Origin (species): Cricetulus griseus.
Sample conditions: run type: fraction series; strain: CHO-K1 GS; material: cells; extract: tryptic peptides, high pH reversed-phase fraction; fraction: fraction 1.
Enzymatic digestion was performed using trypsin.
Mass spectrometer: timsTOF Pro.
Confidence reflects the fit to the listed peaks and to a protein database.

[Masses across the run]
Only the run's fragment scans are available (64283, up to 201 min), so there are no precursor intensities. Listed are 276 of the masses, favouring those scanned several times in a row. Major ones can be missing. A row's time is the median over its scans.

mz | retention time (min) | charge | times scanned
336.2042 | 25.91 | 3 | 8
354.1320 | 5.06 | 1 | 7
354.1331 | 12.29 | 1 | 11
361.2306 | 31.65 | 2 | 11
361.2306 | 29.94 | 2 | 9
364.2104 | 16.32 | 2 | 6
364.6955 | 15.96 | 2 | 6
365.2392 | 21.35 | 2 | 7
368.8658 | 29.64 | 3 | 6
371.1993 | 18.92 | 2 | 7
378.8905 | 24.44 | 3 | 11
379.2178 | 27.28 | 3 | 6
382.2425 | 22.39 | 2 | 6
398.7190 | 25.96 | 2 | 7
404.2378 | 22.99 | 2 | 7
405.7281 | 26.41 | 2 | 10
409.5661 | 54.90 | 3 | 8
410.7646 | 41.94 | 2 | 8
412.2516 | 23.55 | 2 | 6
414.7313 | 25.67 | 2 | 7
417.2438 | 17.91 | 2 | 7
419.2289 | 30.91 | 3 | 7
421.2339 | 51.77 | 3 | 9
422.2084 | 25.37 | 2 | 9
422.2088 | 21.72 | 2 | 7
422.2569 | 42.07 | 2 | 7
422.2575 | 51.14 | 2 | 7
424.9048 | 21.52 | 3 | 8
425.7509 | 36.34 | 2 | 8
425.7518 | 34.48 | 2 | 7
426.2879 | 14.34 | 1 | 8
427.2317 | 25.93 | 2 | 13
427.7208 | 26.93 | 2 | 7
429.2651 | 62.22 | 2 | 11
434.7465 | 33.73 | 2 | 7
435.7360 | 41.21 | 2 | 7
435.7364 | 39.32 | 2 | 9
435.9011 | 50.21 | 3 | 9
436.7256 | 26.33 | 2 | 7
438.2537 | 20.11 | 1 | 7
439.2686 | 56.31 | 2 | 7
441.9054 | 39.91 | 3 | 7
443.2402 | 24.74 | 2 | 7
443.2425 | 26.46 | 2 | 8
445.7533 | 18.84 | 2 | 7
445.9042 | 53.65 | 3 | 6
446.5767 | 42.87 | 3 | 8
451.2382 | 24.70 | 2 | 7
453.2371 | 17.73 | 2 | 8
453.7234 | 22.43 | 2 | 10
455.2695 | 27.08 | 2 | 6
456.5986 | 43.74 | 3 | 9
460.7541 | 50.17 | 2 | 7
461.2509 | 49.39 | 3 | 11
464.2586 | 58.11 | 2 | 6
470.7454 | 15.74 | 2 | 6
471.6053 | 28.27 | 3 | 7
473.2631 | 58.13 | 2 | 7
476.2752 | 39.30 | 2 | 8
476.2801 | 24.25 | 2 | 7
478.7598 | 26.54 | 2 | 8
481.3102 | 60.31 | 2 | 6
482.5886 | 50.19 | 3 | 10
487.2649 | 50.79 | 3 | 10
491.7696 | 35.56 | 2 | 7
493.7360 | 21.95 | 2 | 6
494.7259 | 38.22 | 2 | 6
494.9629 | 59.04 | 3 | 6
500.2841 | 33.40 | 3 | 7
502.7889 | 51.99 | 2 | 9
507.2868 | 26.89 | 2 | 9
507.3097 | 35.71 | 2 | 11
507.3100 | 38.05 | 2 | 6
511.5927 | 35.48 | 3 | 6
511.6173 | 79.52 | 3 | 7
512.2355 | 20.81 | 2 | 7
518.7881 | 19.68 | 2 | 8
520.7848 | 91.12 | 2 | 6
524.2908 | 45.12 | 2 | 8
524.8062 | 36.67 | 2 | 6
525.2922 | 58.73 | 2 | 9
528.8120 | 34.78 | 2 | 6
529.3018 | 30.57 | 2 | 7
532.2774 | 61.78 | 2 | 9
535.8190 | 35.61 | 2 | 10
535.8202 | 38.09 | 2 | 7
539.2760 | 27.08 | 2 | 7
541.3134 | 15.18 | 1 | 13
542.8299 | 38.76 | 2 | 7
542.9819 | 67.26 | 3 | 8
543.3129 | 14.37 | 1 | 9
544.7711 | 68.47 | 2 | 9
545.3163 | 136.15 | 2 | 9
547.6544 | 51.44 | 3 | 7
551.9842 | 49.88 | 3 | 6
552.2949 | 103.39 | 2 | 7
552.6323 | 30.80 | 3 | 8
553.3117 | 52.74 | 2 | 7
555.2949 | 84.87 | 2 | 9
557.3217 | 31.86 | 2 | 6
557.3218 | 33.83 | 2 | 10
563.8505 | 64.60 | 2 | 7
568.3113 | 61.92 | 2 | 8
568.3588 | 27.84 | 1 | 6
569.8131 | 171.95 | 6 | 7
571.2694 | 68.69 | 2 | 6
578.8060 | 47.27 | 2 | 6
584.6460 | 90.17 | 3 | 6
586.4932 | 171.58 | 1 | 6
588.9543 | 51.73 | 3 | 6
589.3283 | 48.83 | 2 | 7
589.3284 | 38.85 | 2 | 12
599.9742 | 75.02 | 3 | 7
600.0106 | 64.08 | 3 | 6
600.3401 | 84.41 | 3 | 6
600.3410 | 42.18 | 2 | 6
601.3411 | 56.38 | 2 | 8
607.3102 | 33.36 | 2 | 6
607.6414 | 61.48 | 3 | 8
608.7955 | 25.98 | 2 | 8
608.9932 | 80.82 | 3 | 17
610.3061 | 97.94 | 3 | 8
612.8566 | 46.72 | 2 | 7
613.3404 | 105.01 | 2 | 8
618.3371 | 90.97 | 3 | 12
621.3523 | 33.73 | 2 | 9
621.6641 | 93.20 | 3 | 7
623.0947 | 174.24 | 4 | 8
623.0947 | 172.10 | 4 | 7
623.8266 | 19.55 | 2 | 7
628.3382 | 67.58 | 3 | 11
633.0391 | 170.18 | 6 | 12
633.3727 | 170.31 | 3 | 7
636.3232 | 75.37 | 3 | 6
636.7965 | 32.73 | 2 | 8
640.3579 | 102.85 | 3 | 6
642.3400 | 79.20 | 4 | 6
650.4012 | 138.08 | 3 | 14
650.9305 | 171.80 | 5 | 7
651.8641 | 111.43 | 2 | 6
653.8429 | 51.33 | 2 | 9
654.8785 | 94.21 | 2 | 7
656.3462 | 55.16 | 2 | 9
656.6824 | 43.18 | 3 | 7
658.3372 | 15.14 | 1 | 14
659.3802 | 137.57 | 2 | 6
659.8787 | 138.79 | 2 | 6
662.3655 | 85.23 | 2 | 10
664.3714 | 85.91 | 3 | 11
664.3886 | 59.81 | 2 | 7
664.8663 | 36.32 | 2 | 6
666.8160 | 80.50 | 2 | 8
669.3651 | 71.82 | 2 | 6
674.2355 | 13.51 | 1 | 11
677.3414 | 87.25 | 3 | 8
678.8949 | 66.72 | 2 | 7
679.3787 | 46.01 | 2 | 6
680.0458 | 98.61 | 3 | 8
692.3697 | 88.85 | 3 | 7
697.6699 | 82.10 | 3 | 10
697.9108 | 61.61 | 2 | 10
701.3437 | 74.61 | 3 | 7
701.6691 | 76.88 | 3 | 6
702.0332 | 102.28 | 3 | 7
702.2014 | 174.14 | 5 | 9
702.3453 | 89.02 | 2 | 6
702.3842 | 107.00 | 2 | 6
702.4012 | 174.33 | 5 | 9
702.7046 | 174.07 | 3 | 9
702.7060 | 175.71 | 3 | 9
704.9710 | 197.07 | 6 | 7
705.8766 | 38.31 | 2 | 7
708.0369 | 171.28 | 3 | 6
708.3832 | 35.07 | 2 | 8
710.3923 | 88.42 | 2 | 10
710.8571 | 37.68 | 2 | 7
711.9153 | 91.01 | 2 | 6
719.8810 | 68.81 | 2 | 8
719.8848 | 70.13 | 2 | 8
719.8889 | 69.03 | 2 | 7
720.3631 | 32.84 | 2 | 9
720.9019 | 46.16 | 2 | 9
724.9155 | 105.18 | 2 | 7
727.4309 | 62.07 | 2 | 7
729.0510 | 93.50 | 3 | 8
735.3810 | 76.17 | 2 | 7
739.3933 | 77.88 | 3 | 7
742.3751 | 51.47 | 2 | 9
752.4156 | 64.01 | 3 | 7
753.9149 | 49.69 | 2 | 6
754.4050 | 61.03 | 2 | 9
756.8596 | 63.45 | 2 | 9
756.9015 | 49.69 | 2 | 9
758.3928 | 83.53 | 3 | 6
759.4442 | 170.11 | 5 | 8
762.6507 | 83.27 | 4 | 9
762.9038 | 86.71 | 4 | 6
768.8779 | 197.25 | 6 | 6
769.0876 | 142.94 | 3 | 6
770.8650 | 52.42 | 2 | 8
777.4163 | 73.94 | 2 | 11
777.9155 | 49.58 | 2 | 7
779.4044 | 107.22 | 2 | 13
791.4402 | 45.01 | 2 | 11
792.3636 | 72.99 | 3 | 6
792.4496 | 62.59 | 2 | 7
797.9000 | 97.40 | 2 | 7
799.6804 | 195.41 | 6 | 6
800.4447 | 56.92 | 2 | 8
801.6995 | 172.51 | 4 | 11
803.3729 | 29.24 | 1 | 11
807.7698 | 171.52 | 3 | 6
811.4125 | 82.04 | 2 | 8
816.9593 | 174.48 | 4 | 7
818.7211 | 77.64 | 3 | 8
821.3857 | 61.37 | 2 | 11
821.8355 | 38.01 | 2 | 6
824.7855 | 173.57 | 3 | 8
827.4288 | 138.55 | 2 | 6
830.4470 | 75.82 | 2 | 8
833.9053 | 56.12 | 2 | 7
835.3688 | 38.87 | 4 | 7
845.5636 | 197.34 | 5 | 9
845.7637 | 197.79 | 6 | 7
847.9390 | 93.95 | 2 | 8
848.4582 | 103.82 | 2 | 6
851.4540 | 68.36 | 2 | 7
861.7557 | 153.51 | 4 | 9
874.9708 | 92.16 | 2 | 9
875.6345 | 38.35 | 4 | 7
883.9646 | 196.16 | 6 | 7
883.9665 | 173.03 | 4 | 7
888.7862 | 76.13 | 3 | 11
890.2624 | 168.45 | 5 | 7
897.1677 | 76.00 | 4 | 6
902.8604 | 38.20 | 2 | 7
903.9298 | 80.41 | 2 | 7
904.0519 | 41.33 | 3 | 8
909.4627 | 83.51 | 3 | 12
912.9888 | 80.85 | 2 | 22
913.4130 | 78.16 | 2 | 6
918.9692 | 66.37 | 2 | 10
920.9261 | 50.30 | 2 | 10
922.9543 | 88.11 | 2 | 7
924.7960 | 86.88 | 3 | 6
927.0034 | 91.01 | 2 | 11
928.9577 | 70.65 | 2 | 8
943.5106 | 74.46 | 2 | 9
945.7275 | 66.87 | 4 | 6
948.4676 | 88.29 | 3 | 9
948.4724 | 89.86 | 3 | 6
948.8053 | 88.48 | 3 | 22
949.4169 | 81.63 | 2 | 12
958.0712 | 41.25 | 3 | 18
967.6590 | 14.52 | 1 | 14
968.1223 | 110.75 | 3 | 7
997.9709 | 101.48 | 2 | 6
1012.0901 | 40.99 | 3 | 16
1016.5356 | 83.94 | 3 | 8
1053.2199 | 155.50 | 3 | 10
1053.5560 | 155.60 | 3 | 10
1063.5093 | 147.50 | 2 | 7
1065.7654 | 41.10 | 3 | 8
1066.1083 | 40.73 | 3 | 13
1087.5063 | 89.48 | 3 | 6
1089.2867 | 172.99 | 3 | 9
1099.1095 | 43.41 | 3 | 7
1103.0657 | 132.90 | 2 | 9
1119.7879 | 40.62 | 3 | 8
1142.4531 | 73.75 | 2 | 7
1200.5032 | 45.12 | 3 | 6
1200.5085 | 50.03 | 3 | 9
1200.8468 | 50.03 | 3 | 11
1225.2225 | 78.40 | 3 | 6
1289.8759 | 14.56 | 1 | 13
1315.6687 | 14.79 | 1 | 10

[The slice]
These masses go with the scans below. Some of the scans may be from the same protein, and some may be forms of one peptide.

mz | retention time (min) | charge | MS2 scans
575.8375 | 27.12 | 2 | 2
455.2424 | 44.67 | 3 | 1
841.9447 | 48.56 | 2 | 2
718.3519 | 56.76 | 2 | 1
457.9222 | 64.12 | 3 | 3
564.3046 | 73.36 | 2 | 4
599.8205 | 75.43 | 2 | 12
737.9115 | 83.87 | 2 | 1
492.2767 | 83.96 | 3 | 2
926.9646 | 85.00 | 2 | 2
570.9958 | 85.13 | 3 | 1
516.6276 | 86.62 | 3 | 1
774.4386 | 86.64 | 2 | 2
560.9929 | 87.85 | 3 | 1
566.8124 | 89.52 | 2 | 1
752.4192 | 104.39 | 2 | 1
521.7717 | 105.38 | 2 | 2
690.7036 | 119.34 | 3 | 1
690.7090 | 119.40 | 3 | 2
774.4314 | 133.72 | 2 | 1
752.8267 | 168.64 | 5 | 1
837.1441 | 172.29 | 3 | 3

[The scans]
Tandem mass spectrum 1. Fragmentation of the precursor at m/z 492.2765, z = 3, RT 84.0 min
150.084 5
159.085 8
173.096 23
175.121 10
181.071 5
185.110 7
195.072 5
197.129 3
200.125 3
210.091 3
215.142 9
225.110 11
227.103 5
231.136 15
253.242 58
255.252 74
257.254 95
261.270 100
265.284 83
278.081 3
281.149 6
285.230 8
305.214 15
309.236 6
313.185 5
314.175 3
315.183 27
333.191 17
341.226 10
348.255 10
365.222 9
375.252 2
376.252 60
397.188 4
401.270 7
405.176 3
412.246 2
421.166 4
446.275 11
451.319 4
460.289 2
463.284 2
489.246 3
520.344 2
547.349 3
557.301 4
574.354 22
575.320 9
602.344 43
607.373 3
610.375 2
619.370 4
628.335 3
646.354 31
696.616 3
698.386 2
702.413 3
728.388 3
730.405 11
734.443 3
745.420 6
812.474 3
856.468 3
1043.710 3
Proposed peptide: (+304.21)-APEQVAEIASR (prob. 99%)
From: Mitochondrial import inner membrane translocase subunit TIM50 (Timm50, A0A9J7GGM2)
Fragment annotation:
150.084 5 unassigned
159.085 8 unassigned
173.096 23 unassigned
175.121 10 y1+
181.071 5 unassigned
185.110 7 unassigned
195.072 5 unassigned
197.129 3 unassigned
200.125 3 unassigned
210.091 3 unassigned
215.142 9 unassigned
225.110 11 unassigned
227.103 5 unassigned
231.136 15 unassigned
253.242 58 unassigned
255.252 74 unassigned
257.254 95 unassigned
261.270 100 unassigned
265.284 83 unassigned
278.081 3 unassigned
281.149 6 unassigned
285.230 8 unassigned
305.214 15 cleaved tag
309.236 6 unassigned
313.185 5 unassigned
314.175 3 unassigned
315.183 27 y3-H2O+
333.191 17 y3+
341.226 10 unassigned
348.255 10 a1+
365.222 9 unassigned
375.252 2 unassigned
376.252 60 b1+
397.188 4 unassigned
401.270 7 unassigned
405.176 3 unassigned
412.246 2 unassigned
421.166 4 unassigned
446.275 11 y4+
451.319 4 unassigned
460.289 2 unassigned
463.284 2 unassigned
489.246 3 unassigned
520.344 2 unassigned
547.349 3 unassigned
557.301 4 y5-H2O+
574.354 22 a3+
575.320 9 y5+
602.344 43 b3+
607.373 3 unassigned
610.375 2 unassigned
619.370 4 unassigned
628.335 3 y6-H2O+
646.354 31 y6+
696.616 3 unassigned
698.386 2 unassigned
702.413 3 a4+
728.388 3 y7-NH3+
730.405 11 b4+
734.443 3 unassigned
745.420 6 y7+
812.474 3 unassigned
856.468 3 y8-NH3+
1043.710 3 unassigned

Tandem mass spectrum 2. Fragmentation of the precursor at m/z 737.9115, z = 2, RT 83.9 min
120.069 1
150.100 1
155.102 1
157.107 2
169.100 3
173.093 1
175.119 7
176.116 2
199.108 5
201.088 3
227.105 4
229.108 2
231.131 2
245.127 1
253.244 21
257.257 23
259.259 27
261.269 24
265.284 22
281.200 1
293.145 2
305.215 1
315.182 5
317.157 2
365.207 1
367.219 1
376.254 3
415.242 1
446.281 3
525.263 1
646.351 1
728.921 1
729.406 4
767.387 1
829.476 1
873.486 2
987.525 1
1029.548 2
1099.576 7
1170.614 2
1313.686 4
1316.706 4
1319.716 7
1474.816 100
The same neutral mass as scan 1, in a different charge state and at about the same time. The peaks in common include scan 1's b1+, y1+, y4+ and y6+.
Proposed peptide: (+304.21)-APEQVAEIASR (prob. 90%)
From: Mitochondrial import inner membrane translocase subunit TIM50 (Timm50, A0A9J7GGM2)
Fragment annotation:
120.069 1 unassigned
150.100 1 unassigned
155.102 1 unassigned
157.107 2 y1-H2O+
169.100 3 unassigned
173.093 1 unassigned
175.119 7 y1+
176.116 2 unassigned
199.108 5 unassigned
201.088 3 unassigned
227.105 4 unassigned
229.108 2 unassigned
231.131 2 unassigned
245.127 1 y2-NH3+
253.244 21 unassigned
257.257 23 unassigned
259.259 27 unassigned
261.269 24 unassigned
265.284 22 unassigned
281.200 1 unassigned
293.145 2 unassigned
305.215 1 cleaved tag
315.182 5 y3-H2O+
317.157 2 unassigned
365.207 1 unassigned
367.219 1 unassigned
376.254 3 b1+
415.242 1 unassigned
446.281 3 y4+
525.263 1 unassigned
646.351 1 y6+
728.921 1 prec-H2O++
729.406 4 prec-NH3++
767.387 1 unassigned
829.476 1 b5+
873.486 2 y8+
987.525 1 unassigned
1029.548 2 b7+
1099.576 7 y10+
1170.614 2 unassigned
1313.686 4 unassigned
1316.706 4 unassigned
1319.716 7 unassigned
1474.816 100 prec+

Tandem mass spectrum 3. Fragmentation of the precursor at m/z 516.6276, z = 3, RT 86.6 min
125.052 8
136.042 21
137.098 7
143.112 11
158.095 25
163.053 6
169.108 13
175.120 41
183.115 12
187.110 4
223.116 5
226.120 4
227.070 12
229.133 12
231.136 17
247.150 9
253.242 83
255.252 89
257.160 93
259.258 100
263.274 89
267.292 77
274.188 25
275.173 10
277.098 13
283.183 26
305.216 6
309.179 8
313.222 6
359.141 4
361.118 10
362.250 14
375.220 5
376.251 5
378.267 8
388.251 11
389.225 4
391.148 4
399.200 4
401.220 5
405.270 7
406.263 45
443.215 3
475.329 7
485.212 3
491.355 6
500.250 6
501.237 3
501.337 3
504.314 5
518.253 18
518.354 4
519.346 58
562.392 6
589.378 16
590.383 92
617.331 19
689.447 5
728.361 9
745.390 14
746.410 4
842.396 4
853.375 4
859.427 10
Proposed peptide: (+304.21)-TIAVNQVEDVR (prob. 99%)
From: Mitochondrial import inner membrane translocase subunit TIM50 (Timm50, A0A9J7GGM2)
Fragment annotation:
125.052 8 unassigned
136.042 21 unassigned
137.098 7 unassigned
143.112 11 unassigned
158.095 25 y1-NH3+
163.053 6 unassigned
169.108 13 unassigned
175.120 41 y1+
183.115 12 unassigned
187.110 4 unassigned
223.116 5 unassigned
226.120 4 unassigned
227.070 12 unassigned
229.133 12 unassigned
231.136 17 unassigned
247.150 9 unassigned
253.242 83 unassigned
255.252 89 unassigned
257.160 93 y2-NH3+
259.258 100 unassigned
263.274 89 unassigned
267.292 77 unassigned
274.188 25 y2+
275.173 10 unassigned
277.098 13 unassigned
283.183 26 unassigned
305.216 6 cleaved tag
309.179 8 unassigned
313.222 6 unassigned
359.141 4 unassigned
361.118 10 unassigned
362.250 14 unassigned
375.220 5 unassigned
376.251 5 unassigned
378.267 8 a1+
388.251 11 unassigned
389.225 4 unassigned
391.148 4 unassigned
399.200 4 unassigned
401.220 5 unassigned
405.270 7 unassigned
406.263 45 b1+
443.215 3 int VEDV
475.329 7 unassigned
485.212 3 unassigned
491.355 6 a2+
500.250 6 y4-H2O+
501.237 3 y4-NH3+
501.337 3 b2-H2O+
504.314 5 unassigned
518.253 18 y4+
518.354 4 unassigned
519.346 58 b2+
562.392 6 a3+
589.378 16 unassigned
590.383 92 b3+
617.331 19 y5+
689.447 5 b4+
728.361 9 y6-NH3+
745.390 14 y6+
746.410 4 unassigned
842.396 4 y7-NH3+
853.375 4 unassigned
859.427 10 y7+

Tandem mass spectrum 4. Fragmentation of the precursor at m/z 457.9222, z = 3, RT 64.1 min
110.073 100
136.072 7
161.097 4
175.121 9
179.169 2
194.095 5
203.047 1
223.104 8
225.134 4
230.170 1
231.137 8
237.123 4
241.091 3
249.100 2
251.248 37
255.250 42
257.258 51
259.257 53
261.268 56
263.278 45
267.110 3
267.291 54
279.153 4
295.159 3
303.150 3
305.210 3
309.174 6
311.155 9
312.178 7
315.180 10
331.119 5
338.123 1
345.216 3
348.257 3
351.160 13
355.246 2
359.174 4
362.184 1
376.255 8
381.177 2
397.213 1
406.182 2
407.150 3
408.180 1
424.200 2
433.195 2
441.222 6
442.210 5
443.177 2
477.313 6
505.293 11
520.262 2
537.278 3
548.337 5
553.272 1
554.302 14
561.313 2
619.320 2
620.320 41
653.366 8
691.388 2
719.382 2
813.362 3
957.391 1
Proposed peptide: (+304.21)-AEDVVLEHR (prob. 99%)
From: Chitinase domain-containing protein 1 (H671_3g9873, A0A061IEN5)
Fragment annotation:
110.073 100 imm H
136.072 7 unassigned
161.097 4 unassigned
175.121 9 y1+
179.169 2 unassigned
194.095 5 unassigned
203.047 1 unassigned
223.104 8 unassigned
225.134 4 unassigned
230.170 1 unassigned
231.137 8 unassigned
237.123 4 unassigned
241.091 3 unassigned
249.100 2 unassigned
251.248 37 unassigned
255.250 42 unassigned
257.258 51 unassigned
259.257 53 unassigned
261.268 56 unassigned
263.278 45 unassigned
267.110 3 unassigned
267.291 54 unassigned
279.153 4 unassigned
295.159 3 unassigned
303.150 3 unassigned
305.210 3 unassigned
309.174 6 unassigned
311.155 9 unassigned
312.178 7 y2+
315.180 10 unassigned
331.119 5 unassigned
338.123 1 unassigned
345.216 3 unassigned
348.257 3 a1+
351.160 13 unassigned
355.246 2 unassigned
359.174 4 unassigned
362.184 1 unassigned
376.255 8 b1+
381.177 2 unassigned
397.213 1 unassigned
406.182 2 unassigned
407.150 3 unassigned
408.180 1 unassigned
424.200 2 y3-NH3+
433.195 2 unassigned
441.222 6 y3+
442.210 5 unassigned
443.177 2 unassigned
477.313 6 unassigned
505.293 11 b2+
520.262 2 unassigned
537.278 3 y4-NH3+
548.337 5 unassigned
553.272 1 unassigned
554.302 14 y4+
561.313 2 unassigned
619.320 2 unassigned
620.320 41 b3+
653.366 8 y5+
691.388 2 unassigned
719.382 2 b4+
813.362 3 unassigned
957.391 1 unassigned

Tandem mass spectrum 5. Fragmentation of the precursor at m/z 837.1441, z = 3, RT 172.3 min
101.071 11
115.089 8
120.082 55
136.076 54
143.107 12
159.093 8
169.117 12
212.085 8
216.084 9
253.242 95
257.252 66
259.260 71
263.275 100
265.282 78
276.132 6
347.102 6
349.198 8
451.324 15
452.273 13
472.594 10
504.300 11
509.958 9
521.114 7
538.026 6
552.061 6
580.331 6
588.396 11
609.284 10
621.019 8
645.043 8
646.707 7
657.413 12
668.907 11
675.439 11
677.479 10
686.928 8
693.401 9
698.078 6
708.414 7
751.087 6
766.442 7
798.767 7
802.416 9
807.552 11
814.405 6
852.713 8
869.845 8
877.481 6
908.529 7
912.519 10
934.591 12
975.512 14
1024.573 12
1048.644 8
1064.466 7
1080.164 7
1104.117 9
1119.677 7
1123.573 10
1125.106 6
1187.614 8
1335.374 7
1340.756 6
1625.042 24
Proposed peptide: (+304.21)-ALVSFSDYQIFQELIK(+304.21) (prob. 90%)
From: DNA-directed RNA polymerase subunit beta (Polr1b, A0A8C2M4S2)
Fragment annotation:
101.071 11 imm Q
115.089 8 unassigned
120.082 55 imm F
136.076 54 imm Y
143.107 12 unassigned
159.093 8 unassigned
169.117 12 unassigned
212.085 8 unassigned
216.084 9 unassigned
253.242 95 unassigned
257.252 66 unassigned
259.260 71 unassigned
263.275 100 unassigned
265.282 78 unassigned
276.132 6 unassigned
347.102 6 unassigned
349.198 8 unassigned
451.324 15 y1+
452.273 13 unassigned
472.594 10 unassigned
504.300 11 unassigned
509.958 9 unassigned
521.114 7 unassigned
538.026 6 unassigned
552.061 6 unassigned
580.331 6 unassigned
588.396 11 b3+
609.284 10 unassigned
621.019 8 unassigned
645.043 8 unassigned
646.707 7 unassigned
657.413 12 b4-H2O+
668.907 11 unassigned
675.439 11 b4+
677.479 10 y3+
686.928 8 unassigned
693.401 9 unassigned
698.078 6 unassigned
708.414 7 unassigned
751.087 6 unassigned
766.442 7 unassigned
798.767 7 unassigned
802.416 9 unassigned
807.552 11 unassigned
814.405 6 unassigned
852.713 8 unassigned
869.845 8 unassigned
877.481 6 unassigned
908.529 7 unassigned
912.519 10 unassigned
934.591 12 y5+
975.512 14 unassigned
1024.573 12 b7+
1048.644 8 unassigned
1064.466 7 unassigned
1080.164 7 unassigned
1104.117 9 unassigned
1119.677 7 unassigned
1123.573 10 unassigned
1125.106 6 unassigned
1187.614 8 b8+
1335.374 7 unassigned
1340.756 6 unassigned
1625.042 24 unassigned

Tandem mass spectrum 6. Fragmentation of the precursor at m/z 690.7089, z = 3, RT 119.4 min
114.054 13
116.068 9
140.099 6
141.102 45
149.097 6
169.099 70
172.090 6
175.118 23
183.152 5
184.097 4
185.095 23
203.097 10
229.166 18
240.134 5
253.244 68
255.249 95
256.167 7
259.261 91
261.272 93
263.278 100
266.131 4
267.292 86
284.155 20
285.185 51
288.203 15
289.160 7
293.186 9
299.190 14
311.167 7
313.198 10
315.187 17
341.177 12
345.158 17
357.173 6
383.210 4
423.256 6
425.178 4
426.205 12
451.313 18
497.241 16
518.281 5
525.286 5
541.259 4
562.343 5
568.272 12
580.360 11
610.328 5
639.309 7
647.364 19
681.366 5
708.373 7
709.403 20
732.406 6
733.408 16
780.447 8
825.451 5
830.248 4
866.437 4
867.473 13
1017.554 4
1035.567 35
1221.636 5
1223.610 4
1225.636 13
Proposed peptide: (+42.01)-AAVAADPAAAAIPASAEEK(+304.21) (prob. 90%)
From: Ubiquitin carboxyl-terminal hydrolase (H671_xg19987, A0A061HV47)
Fragment annotation:
114.054 13 b1+
116.068 9 unassigned
140.099 6 unassigned
141.102 45 unassigned
149.097 6 unassigned
169.099 70 unassigned
172.090 6 unassigned
175.118 23 unassigned
183.152 5 unassigned
184.097 4 unassigned
185.095 23 b2+
203.097 10 unassigned
229.166 18 unassigned
240.134 5 unassigned
253.244 68 unassigned
255.249 95 unassigned
256.167 7 a3+
259.261 91 unassigned
261.272 93 unassigned
263.278 100 unassigned
266.131 4 unassigned
267.292 86 unassigned
284.155 20 b3+
285.185 51 unassigned
288.203 15 unassigned
289.160 7 unassigned
293.186 9 unassigned
299.190 14 unassigned
311.167 7 unassigned
313.198 10 unassigned
315.187 17 unassigned
341.177 12 unassigned
345.158 17 unassigned
357.173 6 unassigned
383.210 4 unassigned
423.256 6 unassigned
425.178 4 unassigned
426.205 12 unassigned
451.313 18 y1+
497.241 16 unassigned
518.281 5 y7++
525.286 5 unassigned
541.259 4 b6+
562.343 5 y2-H2O+
568.272 12 unassigned
580.360 11 y2+
610.328 5 unassigned
639.309 7 unassigned
647.364 19 unassigned
681.366 5 unassigned
708.373 7 unassigned
709.403 20 y3+
732.406 6 unassigned
733.408 16 unassigned
780.447 8 y4+
825.451 5 unassigned
830.248 4 unassigned
866.437 4 unassigned
867.473 13 y5+
1017.554 4 b12-H2O+
1035.567 35 b12+
1221.636 5 unassigned
1223.610 4 unassigned
1225.636 13 unassigned

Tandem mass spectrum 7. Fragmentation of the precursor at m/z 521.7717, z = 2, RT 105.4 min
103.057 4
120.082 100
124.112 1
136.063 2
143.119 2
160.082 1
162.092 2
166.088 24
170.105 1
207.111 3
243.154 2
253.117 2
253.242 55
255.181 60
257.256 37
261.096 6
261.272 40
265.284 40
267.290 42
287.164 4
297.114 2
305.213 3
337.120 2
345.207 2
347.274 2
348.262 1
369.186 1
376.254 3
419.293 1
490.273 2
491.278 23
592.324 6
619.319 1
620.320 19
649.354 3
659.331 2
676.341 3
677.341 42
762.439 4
Proposed peptide: (+304.21)-ADEGISF (prob. 98%)
From: Peroxiredoxin-1 (PRDX1, Q9JKY1)
Fragment annotation:
103.057 4 unassigned
120.082 100 imm F
124.112 1 unassigned
136.063 2 unassigned
143.119 2 unassigned
160.082 1 unassigned
162.092 2 unassigned
166.088 24 y1+
170.105 1 unassigned
207.111 3 unassigned
243.154 2 unassigned
253.117 2 y2+
253.242 55 unassigned
255.181 60 unassigned
257.256 37 unassigned
261.096 6 unassigned
261.272 40 unassigned
265.284 40 unassigned
267.290 42 unassigned
287.164 4 unassigned
297.114 2 unassigned
305.213 3 cleaved tag
337.120 2 unassigned
345.207 2 unassigned
347.274 2 unassigned
348.262 1 a1+
369.186 1 unassigned
376.254 3 b1+
419.293 1 unassigned
490.273 2 unassigned
491.278 23 b2+
592.324 6 a3+
619.319 1 unassigned
620.320 19 b3+
649.354 3 unassigned
659.331 2 b4-H2O+
676.341 3 unassigned
677.341 42 b4+
762.439 4 unassigned

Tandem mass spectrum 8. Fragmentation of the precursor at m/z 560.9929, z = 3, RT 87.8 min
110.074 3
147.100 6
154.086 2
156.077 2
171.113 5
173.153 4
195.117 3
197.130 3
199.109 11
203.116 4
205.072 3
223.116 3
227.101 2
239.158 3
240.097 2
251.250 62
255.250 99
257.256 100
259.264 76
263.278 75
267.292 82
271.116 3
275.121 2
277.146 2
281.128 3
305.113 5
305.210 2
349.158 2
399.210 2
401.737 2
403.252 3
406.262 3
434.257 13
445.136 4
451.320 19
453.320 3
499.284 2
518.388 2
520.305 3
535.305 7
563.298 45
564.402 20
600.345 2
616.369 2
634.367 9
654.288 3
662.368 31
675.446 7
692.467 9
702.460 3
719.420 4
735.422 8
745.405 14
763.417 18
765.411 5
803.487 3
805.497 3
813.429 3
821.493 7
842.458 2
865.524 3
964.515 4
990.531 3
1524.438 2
Proposed peptide: (+304.21)-EEVTPEQLK(+304.21) (prob. 99%)
From: U3 small nucleolar RNA-associated protein 11 (Utp11, G3HE02)
Fragment annotation:
110.074 3 unassigned
147.100 6 unassigned
154.086 2 unassigned
156.077 2 unassigned
171.113 5 unassigned
173.153 4 unassigned
195.117 3 unassigned
197.130 3 unassigned
199.109 11 unassigned
203.116 4 unassigned
205.072 3 unassigned
223.116 3 unassigned
227.101 2 unassigned
239.158 3 unassigned
240.097 2 unassigned
251.250 62 unassigned
255.250 99 unassigned
257.256 100 unassigned
259.264 76 unassigned
263.278 75 unassigned
267.292 82 unassigned
271.116 3 unassigned
275.121 2 unassigned
277.146 2 unassigned
281.128 3 unassigned
305.113 5 unassigned
305.210 2 unassigned
349.158 2 unassigned
399.210 2 unassigned
401.737 2 unassigned
403.252 3 unassigned
406.262 3 a1+
434.257 13 b1+
445.136 4 unassigned
451.320 19 y1+
453.320 3 unassigned
499.284 2 unassigned
518.388 2 unassigned
520.305 3 unassigned
535.305 7 a2+
563.298 45 b2+
564.402 20 y2+
600.345 2 unassigned
616.369 2 unassigned
634.367 9 a3+
654.288 3 unassigned
662.368 31 b3+
675.446 7 y3-NH3+
692.467 9 y3+
702.460 3 unassigned
719.420 4 unassigned
735.422 8 a4+
745.405 14 b4-H2O+
763.417 18 b4+
765.411 5 unassigned
803.487 3 y4-H2O+
805.497 3 unassigned
813.429 3 unassigned
821.493 7 y4+
842.458 2 b5-H2O+
865.524 3 unassigned
964.515 4 unassigned
990.531 3 unassigned
1524.438 2 unassigned

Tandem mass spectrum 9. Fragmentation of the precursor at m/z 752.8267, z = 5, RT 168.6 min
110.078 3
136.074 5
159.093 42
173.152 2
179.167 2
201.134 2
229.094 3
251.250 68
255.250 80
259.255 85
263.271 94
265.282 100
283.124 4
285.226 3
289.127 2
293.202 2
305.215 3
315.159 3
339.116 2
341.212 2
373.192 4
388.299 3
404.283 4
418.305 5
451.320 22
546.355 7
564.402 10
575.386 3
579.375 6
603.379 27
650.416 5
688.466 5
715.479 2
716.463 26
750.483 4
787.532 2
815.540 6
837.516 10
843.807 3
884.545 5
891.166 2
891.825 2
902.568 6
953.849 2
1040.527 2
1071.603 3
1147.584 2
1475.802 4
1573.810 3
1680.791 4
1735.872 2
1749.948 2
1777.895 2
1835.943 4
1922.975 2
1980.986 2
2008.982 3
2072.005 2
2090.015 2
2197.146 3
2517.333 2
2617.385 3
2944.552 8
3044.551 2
Proposed peptide: unknown

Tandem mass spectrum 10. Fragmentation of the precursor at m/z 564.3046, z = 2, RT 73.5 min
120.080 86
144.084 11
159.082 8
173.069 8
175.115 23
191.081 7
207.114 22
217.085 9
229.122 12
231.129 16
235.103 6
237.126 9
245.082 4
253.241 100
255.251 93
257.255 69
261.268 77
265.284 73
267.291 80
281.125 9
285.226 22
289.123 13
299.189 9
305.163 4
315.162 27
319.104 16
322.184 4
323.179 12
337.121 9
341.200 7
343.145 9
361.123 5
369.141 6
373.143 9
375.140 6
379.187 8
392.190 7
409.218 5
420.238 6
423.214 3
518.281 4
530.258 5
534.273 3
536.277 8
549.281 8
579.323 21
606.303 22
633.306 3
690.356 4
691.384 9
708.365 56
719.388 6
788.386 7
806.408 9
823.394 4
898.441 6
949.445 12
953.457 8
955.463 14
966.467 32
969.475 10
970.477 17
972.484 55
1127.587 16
Proposed peptide: (+304.21)-DEGISFR (prob. 55%) or none of these (prob. 45%)
From: Peroxiredoxin-1 (PRDX1, Q9JKY1), if the peptide is right
Fragment annotation:
120.080 86 imm F
144.084 11 unassigned
159.082 8 unassigned
173.069 8 unassigned
175.115 23 unassigned
191.081 7 unassigned
207.114 22 unassigned
217.085 9 unassigned
229.122 12 unassigned
231.129 16 unassigned
235.103 6 unassigned
237.126 9 unassigned
245.082 4 unassigned
253.241 100 unassigned
255.251 93 unassigned
257.255 69 unassigned
261.268 77 unassigned
265.284 73 unassigned
267.291 80 unassigned
281.125 9 unassigned
285.226 22 unassigned
289.123 13 unassigned
299.189 9 unassigned
305.163 4 y2-NH3+
315.162 27 unassigned
319.104 16 unassigned
322.184 4 y2+
323.179 12 unassigned
337.121 9 unassigned
341.200 7 unassigned
343.145 9 unassigned
361.123 5 unassigned
369.141 6 unassigned
373.143 9 unassigned
375.140 6 unassigned
379.187 8 unassigned
392.190 7 y3-NH3+
409.218 5 y3+
420.238 6 b1+
423.214 3 unassigned
518.281 4 unassigned
530.258 5 unassigned
534.273 3 unassigned
536.277 8 unassigned
549.281 8 b2+
579.323 21 y5+
606.303 22 b3+
633.306 3 unassigned
690.356 4 y6-H2O+
691.384 9 unassigned
708.365 56 y6+
719.388 6 b4+
788.386 7 unassigned
806.408 9 unassigned
823.394 4 unassigned
898.441 6 unassigned
949.445 12 unassigned
953.457 8 unassigned
955.463 14 unassigned
966.467 32 unassigned
969.475 10 unassigned
970.477 17 unassigned
972.484 55 unassigned
1127.587 16 unassigned

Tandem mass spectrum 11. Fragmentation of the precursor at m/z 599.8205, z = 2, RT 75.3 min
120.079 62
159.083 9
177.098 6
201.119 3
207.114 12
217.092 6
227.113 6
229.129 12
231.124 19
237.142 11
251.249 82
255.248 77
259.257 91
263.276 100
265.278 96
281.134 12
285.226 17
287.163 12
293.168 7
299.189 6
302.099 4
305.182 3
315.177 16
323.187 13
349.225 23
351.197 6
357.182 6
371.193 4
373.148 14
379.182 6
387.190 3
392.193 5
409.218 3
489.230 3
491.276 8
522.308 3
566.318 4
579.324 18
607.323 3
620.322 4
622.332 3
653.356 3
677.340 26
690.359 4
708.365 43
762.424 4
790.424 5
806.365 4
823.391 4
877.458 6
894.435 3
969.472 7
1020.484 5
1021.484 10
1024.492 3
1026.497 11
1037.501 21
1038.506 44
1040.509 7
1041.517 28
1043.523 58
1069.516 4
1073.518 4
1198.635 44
Against scan 7, the neutral mass is about 156.10 Da heavier. Shared peaks include scan 7's b2+, b3+ and b4+. Shifted by that mass: scan 7's y2+ to 409.218 (y3+ here).
Proposed peptide: (+304.21)-ADEGISFR (prob. 99%)
From: Peroxiredoxin-1 (PRDX1, Q9JKY1)
Fragment annotation:
120.079 62 imm F
159.083 9 unassigned
177.098 6 unassigned
201.119 3 unassigned
207.114 12 unassigned
217.092 6 unassigned
227.113 6 unassigned
229.129 12 unassigned
231.124 19 unassigned
237.142 11 unassigned
251.249 82 unassigned
255.248 77 unassigned
259.257 91 unassigned
263.276 100 unassigned
265.278 96 unassigned
281.134 12 unassigned
285.226 17 unassigned
287.163 12 unassigned
293.168 7 unassigned
299.189 6 unassigned
302.099 4 unassigned
305.182 3 unassigned
315.177 16 unassigned
323.187 13 unassigned
349.225 23 unassigned
351.197 6 unassigned
357.182 6 unassigned
371.193 4 unassigned
373.148 14 unassigned
379.182 6 unassigned
387.190 3 unassigned
392.193 5 y3-NH3+
409.218 3 y3+
489.230 3 unassigned
491.276 8 b2+
522.308 3 unassigned
566.318 4 unassigned
579.324 18 y5+
607.323 3 unassigned
620.322 4 b3+
622.332 3 unassigned
653.356 3 unassigned
677.340 26 b4+
690.359 4 y6-H2O+
708.365 43 y6+
762.424 4 a5+
790.424 5 b5+
806.365 4 y7-NH3+
823.391 4 y7+
877.458 6 b6+
894.435 3 unassigned
969.472 7 unassigned
1020.484 5 unassigned
1021.484 10 unassigned
1024.492 3 unassigned
1026.497 11 unassigned
1037.501 21 unassigned
1038.506 44 unassigned
1040.509 7 unassigned
1041.517 28 unassigned
1043.523 58 unassigned
1069.516 4 unassigned
1073.518 4 unassigned
1198.635 44 prec+

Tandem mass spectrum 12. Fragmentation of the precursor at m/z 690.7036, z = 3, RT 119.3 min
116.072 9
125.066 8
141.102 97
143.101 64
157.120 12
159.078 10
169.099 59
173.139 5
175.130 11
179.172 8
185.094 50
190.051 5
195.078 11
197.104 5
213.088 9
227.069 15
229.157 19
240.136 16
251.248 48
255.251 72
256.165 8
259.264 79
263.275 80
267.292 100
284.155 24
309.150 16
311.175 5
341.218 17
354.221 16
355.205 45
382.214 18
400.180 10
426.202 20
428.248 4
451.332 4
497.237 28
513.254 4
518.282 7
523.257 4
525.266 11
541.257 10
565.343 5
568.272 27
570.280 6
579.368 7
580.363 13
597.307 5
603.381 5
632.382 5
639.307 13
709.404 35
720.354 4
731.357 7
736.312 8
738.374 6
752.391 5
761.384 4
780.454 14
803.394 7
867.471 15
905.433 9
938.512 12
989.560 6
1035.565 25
Same precursor as scan 6 and at about the same time. Shared peaks include scan 6's b3+, b6+, b12+, y2+, y3+, y4+, y5+ and y7++.
Proposed peptide: (+42.01)-AAVAADPAAAAIPASAEEK(+304.21) (prob. 99%)
From: Ubiquitin carboxyl-terminal hydrolase (H671_xg19987, A0A061HV47)
Fragment annotation:
116.072 9 unassigned
125.066 8 unassigned
141.102 97 unassigned
143.101 64 unassigned
157.120 12 unassigned
159.078 10 unassigned
169.099 59 unassigned
173.139 5 unassigned
175.130 11 unassigned
179.172 8 unassigned
185.094 50 b2+
190.051 5 unassigned
195.078 11 unassigned
197.104 5 unassigned
213.088 9 unassigned
227.069 15 unassigned
229.157 19 unassigned
240.136 16 int PAA
251.248 48 unassigned
255.251 72 unassigned
256.165 8 a3+
259.264 79 unassigned
263.275 80 unassigned
267.292 100 unassigned
284.155 24 b3+
309.150 16 unassigned
311.175 5 unassigned
341.218 17 unassigned
354.221 16 unassigned
355.205 45 y3++
382.214 18 y4-NH3++
400.180 10 unassigned
426.202 20 unassigned
428.248 4 unassigned
451.332 4 unassigned
497.237 28 unassigned
513.254 4 unassigned
518.282 7 y7++
523.257 4 b6-H2O+
525.266 11 unassigned
541.257 10 b6+
565.343 5 unassigned
568.272 27 unassigned
570.280 6 unassigned
579.368 7 unassigned
580.363 13 y2+
597.307 5 unassigned
603.381 5 unassigned
632.382 5 unassigned
639.307 13 unassigned
709.404 35 y3+
720.354 4 unassigned
731.357 7 unassigned
736.312 8 unassigned
738.374 6 unassigned
752.391 5 unassigned
761.384 4 unassigned
780.454 14 y4+
803.394 7 unassigned
867.471 15 y5+
905.433 9 unassigned
938.512 12 y6+
989.560 6 unassigned
1035.565 25 b12+

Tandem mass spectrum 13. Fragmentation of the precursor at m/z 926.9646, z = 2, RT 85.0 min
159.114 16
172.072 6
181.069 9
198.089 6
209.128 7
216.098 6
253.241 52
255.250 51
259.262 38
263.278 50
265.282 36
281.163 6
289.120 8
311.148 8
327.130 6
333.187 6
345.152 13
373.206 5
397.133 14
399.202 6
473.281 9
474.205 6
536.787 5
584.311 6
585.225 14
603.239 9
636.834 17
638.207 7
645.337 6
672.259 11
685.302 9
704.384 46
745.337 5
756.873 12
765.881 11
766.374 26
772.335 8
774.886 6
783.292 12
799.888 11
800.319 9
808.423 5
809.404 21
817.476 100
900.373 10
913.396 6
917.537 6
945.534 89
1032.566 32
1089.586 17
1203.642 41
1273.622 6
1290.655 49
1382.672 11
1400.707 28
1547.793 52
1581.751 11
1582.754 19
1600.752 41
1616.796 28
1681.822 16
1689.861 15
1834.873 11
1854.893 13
Proposed peptide: unidentified

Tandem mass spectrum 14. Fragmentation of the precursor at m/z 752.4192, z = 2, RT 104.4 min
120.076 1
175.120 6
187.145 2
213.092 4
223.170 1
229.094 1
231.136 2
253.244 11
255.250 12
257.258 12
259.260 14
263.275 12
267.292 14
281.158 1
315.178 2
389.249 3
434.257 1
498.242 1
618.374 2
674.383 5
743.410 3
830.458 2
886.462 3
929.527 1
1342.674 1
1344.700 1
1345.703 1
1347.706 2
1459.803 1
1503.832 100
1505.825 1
Proposed peptide: (+304.21)-ELAPDVADTLR (prob. 90%)
From: DNA-directed RNA polymerase subunit beta (Polr1b, A0A8C2M4S2)
Fragment annotation:
120.076 1 unassigned
175.120 6 y1+
187.145 2 unassigned
213.092 4 unassigned
223.170 1 unassigned
229.094 1 unassigned
231.136 2 unassigned
253.244 11 unassigned
255.250 12 unassigned
257.258 12 unassigned
259.260 14 unassigned
263.275 12 unassigned
267.292 14 unassigned
281.158 1 unassigned
315.178 2 unassigned
389.249 3 y3+
434.257 1 b1+
498.242 1 unassigned
618.374 2 b3+
674.383 5 y6+
743.410 3 prec-H2O++
830.458 2 b5+
886.462 3 y8+
929.527 1 b6+
1342.674 1 unassigned
1344.700 1 unassigned
1345.703 1 unassigned
1347.706 2 unassigned
1459.803 1 unassigned
1503.832 100 prec+
1505.825 1 unassigned

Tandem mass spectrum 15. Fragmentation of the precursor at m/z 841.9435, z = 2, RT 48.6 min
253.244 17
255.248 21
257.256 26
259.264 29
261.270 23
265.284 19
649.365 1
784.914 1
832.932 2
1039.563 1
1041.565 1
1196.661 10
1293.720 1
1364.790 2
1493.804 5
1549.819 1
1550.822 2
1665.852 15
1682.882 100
Proposed peptide: unassigned

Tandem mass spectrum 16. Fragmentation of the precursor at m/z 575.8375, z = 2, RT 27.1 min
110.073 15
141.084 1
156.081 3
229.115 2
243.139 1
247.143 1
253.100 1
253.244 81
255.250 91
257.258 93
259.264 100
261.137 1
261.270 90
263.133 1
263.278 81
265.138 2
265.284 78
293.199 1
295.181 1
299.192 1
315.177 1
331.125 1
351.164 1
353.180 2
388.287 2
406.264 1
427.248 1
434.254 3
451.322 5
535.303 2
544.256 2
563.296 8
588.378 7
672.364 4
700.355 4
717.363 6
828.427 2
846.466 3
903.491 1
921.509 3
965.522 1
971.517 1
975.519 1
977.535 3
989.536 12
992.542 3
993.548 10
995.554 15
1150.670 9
Proposed peptide: unidentified

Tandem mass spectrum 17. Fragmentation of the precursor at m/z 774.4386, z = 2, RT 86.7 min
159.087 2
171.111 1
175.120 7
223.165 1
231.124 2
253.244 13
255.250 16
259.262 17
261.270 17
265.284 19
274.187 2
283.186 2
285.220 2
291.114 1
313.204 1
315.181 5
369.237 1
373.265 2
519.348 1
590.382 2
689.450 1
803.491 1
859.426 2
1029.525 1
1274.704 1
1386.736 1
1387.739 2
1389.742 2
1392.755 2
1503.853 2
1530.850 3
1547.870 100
Same neutral mass as scan 3, in a different charge state and at about the same time. Shared peaks include that scan's b2+, b3+, b4+, y1+, y2+ and y7+.
Proposed peptide: (+304.21)-TIAVNQVEDVR (prob. 90%)
From: Mitochondrial import inner membrane translocase subunit TIM50 (Timm50, A0A9J7GGM2)
Fragment annotation:
159.087 2 unassigned
171.111 1 unassigned
175.120 7 y1+
223.165 1 unassigned
231.124 2 unassigned
253.244 13 unassigned
255.250 16 unassigned
259.262 17 unassigned
261.270 17 unassigned
265.284 19 unassigned
274.187 2 y2+
283.186 2 unassigned
285.220 2 unassigned
291.114 1 unassigned
313.204 1 unassigned
315.181 5 unassigned
369.237 1 unassigned
373.265 2 unassigned
519.348 1 b2+
590.382 2 b3+
689.450 1 b4+
803.491 1 b5+
859.426 2 y7+
1029.525 1 y9+
1274.704 1 b9+
1386.736 1 unassigned
1387.739 2 unassigned
1389.742 2 unassigned
1392.755 2 unassigned
1503.853 2 unassigned
1530.850 3 unassigned
1547.870 100 prec+

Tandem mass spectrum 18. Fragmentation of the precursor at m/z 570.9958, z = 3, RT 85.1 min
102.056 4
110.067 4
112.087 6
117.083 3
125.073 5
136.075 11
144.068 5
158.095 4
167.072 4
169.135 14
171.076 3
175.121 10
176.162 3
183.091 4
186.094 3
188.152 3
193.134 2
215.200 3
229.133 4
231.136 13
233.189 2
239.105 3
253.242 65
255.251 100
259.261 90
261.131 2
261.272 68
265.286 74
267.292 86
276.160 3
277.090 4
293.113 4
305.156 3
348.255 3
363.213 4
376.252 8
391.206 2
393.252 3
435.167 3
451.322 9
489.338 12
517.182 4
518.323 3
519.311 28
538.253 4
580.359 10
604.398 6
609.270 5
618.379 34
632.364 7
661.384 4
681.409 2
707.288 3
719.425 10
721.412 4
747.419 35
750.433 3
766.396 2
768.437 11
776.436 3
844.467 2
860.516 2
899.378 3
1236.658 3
Proposed peptide: (+304.21)-ALEEPVSTEK(+304.21) (prob. 99%)
From: Protein SCAF11-like protein (H671_2g5574, A0A061IFK5)
Fragment annotation:
102.056 4 imm E
110.067 4 unassigned
112.087 6 unassigned
117.083 3 unassigned
125.073 5 unassigned
136.075 11 unassigned
144.068 5 unassigned
158.095 4 unassigned
167.072 4 unassigned
169.135 14 unassigned
171.076 3 unassigned
175.121 10 unassigned
176.162 3 unassigned
183.091 4 unassigned
186.094 3 unassigned
188.152 3 unassigned
193.134 2 unassigned
215.200 3 unassigned
229.133 4 unassigned
231.136 13 unassigned
233.189 2 unassigned
239.105 3 unassigned
253.242 65 unassigned
255.251 100 unassigned
259.261 90 unassigned
261.131 2 unassigned
261.272 68 unassigned
265.286 74 unassigned
267.292 86 unassigned
276.160 3 unassigned
277.090 4 unassigned
293.113 4 unassigned
305.156 3 unassigned
348.255 3 a1+
363.213 4 unassigned
376.252 8 b1+
391.206 2 unassigned
393.252 3 unassigned
435.167 3 unassigned
451.322 9 y1+
489.338 12 b2+
517.182 4 unassigned
518.323 3 unassigned
519.311 28 unassigned
538.253 4 unassigned
580.359 10 y2+
604.398 6 unassigned
609.270 5 unassigned
618.379 34 b3+
632.364 7 unassigned
661.384 4 unassigned
681.409 2 y3+
707.288 3 unassigned
719.425 10 a4+
721.412 4 unassigned
747.419 35 b4+
750.433 3 y4-H2O+
766.396 2 unassigned
768.437 11 y4+
776.436 3 unassigned
844.467 2 b5+
860.516 2 unassigned
899.378 3 unassigned
1236.658 3 unassigned

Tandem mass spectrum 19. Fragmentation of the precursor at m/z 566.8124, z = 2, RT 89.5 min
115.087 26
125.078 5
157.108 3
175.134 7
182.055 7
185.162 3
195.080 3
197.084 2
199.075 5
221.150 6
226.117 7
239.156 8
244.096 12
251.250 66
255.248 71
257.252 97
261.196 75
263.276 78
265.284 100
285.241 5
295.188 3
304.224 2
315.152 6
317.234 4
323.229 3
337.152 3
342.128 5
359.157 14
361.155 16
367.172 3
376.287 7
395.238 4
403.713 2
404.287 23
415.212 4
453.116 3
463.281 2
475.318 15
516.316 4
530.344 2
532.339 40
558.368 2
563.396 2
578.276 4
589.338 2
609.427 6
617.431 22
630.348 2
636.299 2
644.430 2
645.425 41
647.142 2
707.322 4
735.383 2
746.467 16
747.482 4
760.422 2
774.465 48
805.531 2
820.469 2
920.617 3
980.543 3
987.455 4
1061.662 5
Proposed peptide: (+304.21)-VAGLEPQD (prob. 95%)
From: NAD-dependent protein deacetylase (Sirt2, A0A8C2MXH6)
Fragment annotation:
115.087 26 unassigned
125.078 5 unassigned
157.108 3 unassigned
175.134 7 unassigned
182.055 7 unassigned
185.162 3 unassigned
195.080 3 unassigned
197.084 2 unassigned
199.075 5 unassigned
221.150 6 unassigned
226.117 7 unassigned
239.156 8 unassigned
244.096 12 y2-H2O+
251.250 66 unassigned
255.248 71 unassigned
257.252 97 unassigned
261.196 75 unassigned
263.276 78 unassigned
265.284 100 unassigned
285.241 5 unassigned
295.188 3 unassigned
304.224 2 unassigned
315.152 6 unassigned
317.234 4 unassigned
323.229 3 unassigned
337.152 3 unassigned
342.128 5 y3-NH3+
359.157 14 y3+
361.155 16 unassigned
367.172 3 unassigned
376.287 7 a1+
395.238 4 unassigned
403.713 2 unassigned
404.287 23 b1+
415.212 4 unassigned
453.116 3 unassigned
463.281 2 unassigned
475.318 15 b2+
516.316 4 unassigned
530.344 2 unassigned
532.339 40 b3+
558.368 2 unassigned
563.396 2 unassigned
578.276 4 unassigned
589.338 2 unassigned
609.427 6 unassigned
617.431 22 a4+
630.348 2 unassigned
636.299 2 unassigned
644.430 2 unassigned
645.425 41 b4+
647.142 2 unassigned
707.322 4 unassigned
735.383 2 unassigned
746.467 16 a5+
747.482 4 unassigned
760.422 2 unassigned
774.465 48 b5+
805.531 2 unassigned
820.469 2 unassigned
920.617 3 unassigned
980.543 3 unassigned
987.455 4 unassigned
1061.662 5 unassigned

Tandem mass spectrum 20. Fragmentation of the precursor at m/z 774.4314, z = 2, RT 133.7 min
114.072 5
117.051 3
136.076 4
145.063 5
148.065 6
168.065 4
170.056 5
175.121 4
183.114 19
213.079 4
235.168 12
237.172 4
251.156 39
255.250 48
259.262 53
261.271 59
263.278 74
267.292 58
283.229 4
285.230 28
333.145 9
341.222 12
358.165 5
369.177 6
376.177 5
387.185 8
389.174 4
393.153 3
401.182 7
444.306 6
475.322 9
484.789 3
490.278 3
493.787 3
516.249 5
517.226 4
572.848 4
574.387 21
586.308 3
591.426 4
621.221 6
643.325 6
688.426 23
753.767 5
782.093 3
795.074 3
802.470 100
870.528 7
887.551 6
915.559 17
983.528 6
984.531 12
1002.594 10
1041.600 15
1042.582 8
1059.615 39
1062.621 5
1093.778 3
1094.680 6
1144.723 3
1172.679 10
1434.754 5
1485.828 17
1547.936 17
Proposed peptide: (+304.21)-LGVNNISGIEEV (prob. 99%)
From: Transcription factor BTF3 (I79_016847, G3I0G1)
Fragment annotation:
114.072 5 unassigned
117.051 3 unassigned
136.076 4 unassigned
145.063 5 unassigned
148.065 6 unassigned
168.065 4 unassigned
170.056 5 unassigned
175.121 4 unassigned
183.114 19 unassigned
213.079 4 unassigned
235.168 12 unassigned
237.172 4 unassigned
251.156 39 unassigned
255.250 48 unassigned
259.262 53 unassigned
261.271 59 unassigned
263.278 74 unassigned
267.292 58 unassigned
283.229 4 unassigned
285.230 28 unassigned
333.145 9 unassigned
341.222 12 unassigned
358.165 5 y3-H2O+
369.177 6 unassigned
376.177 5 y3+
387.185 8 int SGIE
389.174 4 unassigned
393.153 3 unassigned
401.182 7 unassigned
444.306 6 unassigned
475.322 9 b2+
484.789 3 unassigned
490.278 3 unassigned
493.787 3 unassigned
516.249 5 unassigned
517.226 4 unassigned
572.848 4 unassigned
574.387 21 b3+
586.308 3 unassigned
591.426 4 unassigned
621.221 6 unassigned
643.325 6 unassigned
688.426 23 b4+
753.767 5 unassigned
782.093 3 unassigned
795.074 3 unassigned
802.470 100 b5+
870.528 7 unassigned
887.551 6 unassigned
915.559 17 b6+
983.528 6 unassigned
984.531 12 unassigned
1002.594 10 b7+
1041.600 15 b8-H2O+
1042.582 8 b8-NH3+
1059.615 39 b8+
1062.621 5 unassigned
1093.778 3 unassigned
1094.680 6 unassigned
1144.723 3 unassigned
1172.679 10 b9+
1434.754 5 unassigned
1485.828 17 unassigned
1547.936 17 unassigned

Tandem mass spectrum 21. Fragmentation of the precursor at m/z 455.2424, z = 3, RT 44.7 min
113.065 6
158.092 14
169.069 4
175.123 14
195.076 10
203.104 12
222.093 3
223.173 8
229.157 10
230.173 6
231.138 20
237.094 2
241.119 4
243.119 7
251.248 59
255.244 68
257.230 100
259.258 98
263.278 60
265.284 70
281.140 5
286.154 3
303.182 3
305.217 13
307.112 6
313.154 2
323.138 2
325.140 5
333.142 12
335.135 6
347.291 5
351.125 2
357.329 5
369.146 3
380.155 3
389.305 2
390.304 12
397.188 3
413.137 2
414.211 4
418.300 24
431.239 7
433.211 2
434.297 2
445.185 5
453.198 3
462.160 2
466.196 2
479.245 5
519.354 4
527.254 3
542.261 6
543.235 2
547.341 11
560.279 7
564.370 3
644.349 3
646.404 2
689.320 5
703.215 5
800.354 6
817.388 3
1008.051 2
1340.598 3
Proposed peptide: (+304.21)-LEQEEQQR (prob. 90%)
From: Mitochondrial import inner membrane translocase subunit TIM50 (Timm50, A0A9J7GGM2)
Fragment annotation:
113.065 6 unassigned
158.092 14 y1-NH3+
169.069 4 unassigned
175.123 14 unassigned
195.076 10 unassigned
203.104 12 unassigned
222.093 3 unassigned
223.173 8 unassigned
229.157 10 unassigned
230.173 6 unassigned
231.138 20 unassigned
237.094 2 unassigned
241.119 4 unassigned
243.119 7 unassigned
251.248 59 unassigned
255.244 68 unassigned
257.230 100 unassigned
259.258 98 unassigned
263.278 60 unassigned
265.284 70 unassigned
281.140 5 unassigned
286.154 3 y2-NH3+
303.182 3 y2+
305.217 13 cleaved tag
307.112 6 unassigned
313.154 2 unassigned
323.138 2 unassigned
325.140 5 unassigned
333.142 12 unassigned
335.135 6 unassigned
347.291 5 unassigned
351.125 2 unassigned
357.329 5 unassigned
369.146 3 unassigned
380.155 3 unassigned
389.305 2 unassigned
390.304 12 a1+
397.188 3 unassigned
413.137 2 unassigned
414.211 4 y3-NH3+
418.300 24 b1+
431.239 7 y3+
433.211 2 unassigned
434.297 2 unassigned
445.185 5 unassigned
453.198 3 unassigned
462.160 2 unassigned
466.196 2 unassigned
479.245 5 unassigned
519.354 4 a2+
527.254 3 unassigned
542.261 6 y4-H2O+
543.235 2 unassigned
547.341 11 b2+
560.279 7 y4+
564.370 3 unassigned
644.349 3 unassigned
646.404 2 unassigned
689.320 5 y5+
703.215 5 unassigned
800.354 6 y6-NH3+
817.388 3 y6+
1008.051 2 unassigned
1340.598 3 unassigned

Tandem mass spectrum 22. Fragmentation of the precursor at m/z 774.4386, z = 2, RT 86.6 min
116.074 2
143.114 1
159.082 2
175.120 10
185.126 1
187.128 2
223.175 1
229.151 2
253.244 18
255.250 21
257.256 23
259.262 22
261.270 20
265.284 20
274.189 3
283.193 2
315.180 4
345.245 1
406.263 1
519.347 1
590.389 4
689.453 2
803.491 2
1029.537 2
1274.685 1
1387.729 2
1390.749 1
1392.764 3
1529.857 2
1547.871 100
The same precursor as scan 17 and at about the same time. The peaks in common include that scan's b2+, b3+, b4+, b5+, b9+, y1+, y2+ and y9+.
Proposed peptide: (+304.21)-TIAVNQVEDVR (prob. 90%)
From: Mitochondrial import inner membrane translocase subunit TIM50 (Timm50, A0A9J7GGM2)
Fragment annotation:
116.074 2 unassigned
143.114 1 unassigned
159.082 2 unassigned
175.120 10 y1+
185.126 1 unassigned
187.128 2 unassigned
223.175 1 unassigned
229.151 2 unassigned
253.244 18 unassigned
255.250 21 unassigned
257.256 23 unassigned
259.262 22 unassigned
261.270 20 unassigned
265.284 20 unassigned
274.189 3 y2+
283.193 2 unassigned
315.180 4 unassigned
345.245 1 unassigned
406.263 1 b1+
519.347 1 b2+
590.389 4 b3+
689.453 2 b4+
803.491 2 b5+
1029.537 2 y9+
1274.685 1 b9+
1387.729 2 unassigned
1390.749 1 unassigned
1392.764 3 unassigned
1529.857 2 unassigned
1547.871 100 prec+

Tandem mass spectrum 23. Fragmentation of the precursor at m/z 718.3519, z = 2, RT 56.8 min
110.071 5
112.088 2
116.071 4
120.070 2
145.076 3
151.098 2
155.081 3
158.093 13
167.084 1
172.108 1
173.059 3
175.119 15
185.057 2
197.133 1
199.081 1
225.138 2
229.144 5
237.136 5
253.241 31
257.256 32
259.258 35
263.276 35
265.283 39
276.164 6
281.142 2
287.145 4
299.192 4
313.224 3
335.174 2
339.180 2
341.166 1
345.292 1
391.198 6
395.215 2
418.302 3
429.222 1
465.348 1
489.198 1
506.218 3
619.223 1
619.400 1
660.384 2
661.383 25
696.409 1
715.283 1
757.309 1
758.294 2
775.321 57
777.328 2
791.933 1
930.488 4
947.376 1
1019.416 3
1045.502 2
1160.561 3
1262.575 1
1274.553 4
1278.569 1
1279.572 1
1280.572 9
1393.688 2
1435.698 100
Proposed peptide: (+304.21)-LAGDPGDDDTR (prob. 99%)
From: Chronophin (Pdxp, A0A3L7I513)
Fragment annotation:
110.071 5 unassigned
112.088 2 imm R-NH3
116.071 4 unassigned
120.070 2 unassigned
145.076 3 unassigned
151.098 2 unassigned
155.081 3 unassigned
158.093 13 y1-NH3+
167.084 1 unassigned
172.108 1 unassigned
173.059 3 unassigned
175.119 15 y1+
185.057 2 unassigned
197.133 1 unassigned
199.081 1 unassigned
225.138 2 unassigned
229.144 5 unassigned
237.136 5 unassigned
253.241 31 unassigned
257.256 32 unassigned
259.258 35 unassigned
263.276 35 unassigned
265.283 39 unassigned
276.164 6 y2+
281.142 2 unassigned
287.145 4 unassigned
299.192 4 unassigned
313.224 3 unassigned
335.174 2 unassigned
339.180 2 unassigned
341.166 1 unassigned
345.292 1 unassigned
391.198 6 y3+
395.215 2 unassigned
418.302 3 b1+
429.222 1 unassigned
465.348 1 unassigned
489.198 1 y4-NH3+
506.218 3 y4+
619.223 1 unassigned
619.400 1 unassigned
660.384 2 unassigned
661.383 25 b4+
696.409 1 unassigned
715.283 1 unassigned
757.309 1 y7-H2O+
758.294 2 y7-NH3+
775.321 57 y7+
777.328 2 unassigned
791.933 1 unassigned
930.488 4 b7+
947.376 1 y9+
1019.416 3 unassigned
1045.502 2 b8+
1160.561 3 b9+
1262.575 1 unassigned
1274.553 4 unassigned
1278.569 1 unassigned
1279.572 1 unassigned
1280.572 9 unassigned
1393.688 2 unassigned
1435.698 100 prec+

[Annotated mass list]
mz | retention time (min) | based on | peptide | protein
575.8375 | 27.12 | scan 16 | no label | -
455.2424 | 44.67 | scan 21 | (+304.21)-LEQEEQQR | Timm50
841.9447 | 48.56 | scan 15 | no label | -
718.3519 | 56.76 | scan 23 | (+304.21)-LAGDPGDDDTR | Pdxp
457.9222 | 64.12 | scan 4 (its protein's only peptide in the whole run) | (+304.21)-AEDVVLEHR | Chitinase domain-containing protein 1 (A0A061IEN5) (rests on one peptide)
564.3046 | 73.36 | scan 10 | (+304.21)-DEGISFR (uncertain) | PRDX1, if the peptide is right
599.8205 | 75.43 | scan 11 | (+304.21)-ADEGISFR | PRDX1
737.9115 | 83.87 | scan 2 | (+304.21)-APEQVAEIASR | Timm50
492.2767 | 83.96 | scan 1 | (+304.21)-APEQVAEIASR | Timm50
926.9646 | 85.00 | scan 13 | no label | -
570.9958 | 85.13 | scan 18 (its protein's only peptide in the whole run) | (+304.21)-ALEEPVSTEK(+304.21) | Protein SCAF11-like protein (A0A061IFK5) (rests on one peptide)
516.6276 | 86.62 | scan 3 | (+304.21)-TIAVNQVEDVR | Timm50
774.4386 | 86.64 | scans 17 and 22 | (+304.21)-TIAVNQVEDVR | Timm50
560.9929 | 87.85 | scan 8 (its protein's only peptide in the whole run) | (+304.21)-EEVTPEQLK(+304.21) | Utp11 (rests on one peptide)
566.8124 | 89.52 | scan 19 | (+304.21)-VAGLEPQD | Sirt2
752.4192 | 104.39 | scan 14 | (+304.21)-ELAPDVADTLR | Polr1b
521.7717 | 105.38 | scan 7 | (+304.21)-ADEGISF | PRDX1
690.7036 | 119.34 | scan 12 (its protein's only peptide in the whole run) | (+42.01)-AAVAADPAAAAIPASAEEK(+304.21) | Ubiquitin carboxyl-terminal hydrolase (A0A061HV47) (rests on one peptide)
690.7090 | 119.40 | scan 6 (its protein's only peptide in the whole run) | (+42.01)-AAVAADPAAAAIPASAEEK(+304.21) | Ubiquitin carboxyl-terminal hydrolase (A0A061HV47) (rests on one peptide)
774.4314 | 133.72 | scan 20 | (+304.21)-LGVNNISGIEEV | Transcription factor BTF3 (G3I0G1)
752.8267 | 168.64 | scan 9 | no label | -
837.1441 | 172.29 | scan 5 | (+304.21)-ALVSFSDYQIFQELIK(+304.21) | Polr1b

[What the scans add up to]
- Scans 1, 2, 3, 17, 21 and 22: 3 peptides of Mitochondrial import inner membrane translocase subunit TIM50 (Timm50, A0A9J7GGM2). These scans cover residues 115-125, 367-377 and 400-407 of its 435 residues.
- Scans 5 and 14: 2 peptides of DNA-directed RNA polymerase subunit beta (Polr1b, A0A8C2M4S2). These scans cover residues 255-270 and 569-579 of its 1135 residues.
- Scans 7 and 11: 2 peptides of Peroxiredoxin-1 (PRDX1, Q9JKY1). These scans cover residues 121-128 of its 199 residues. Scan 10 may belong here too.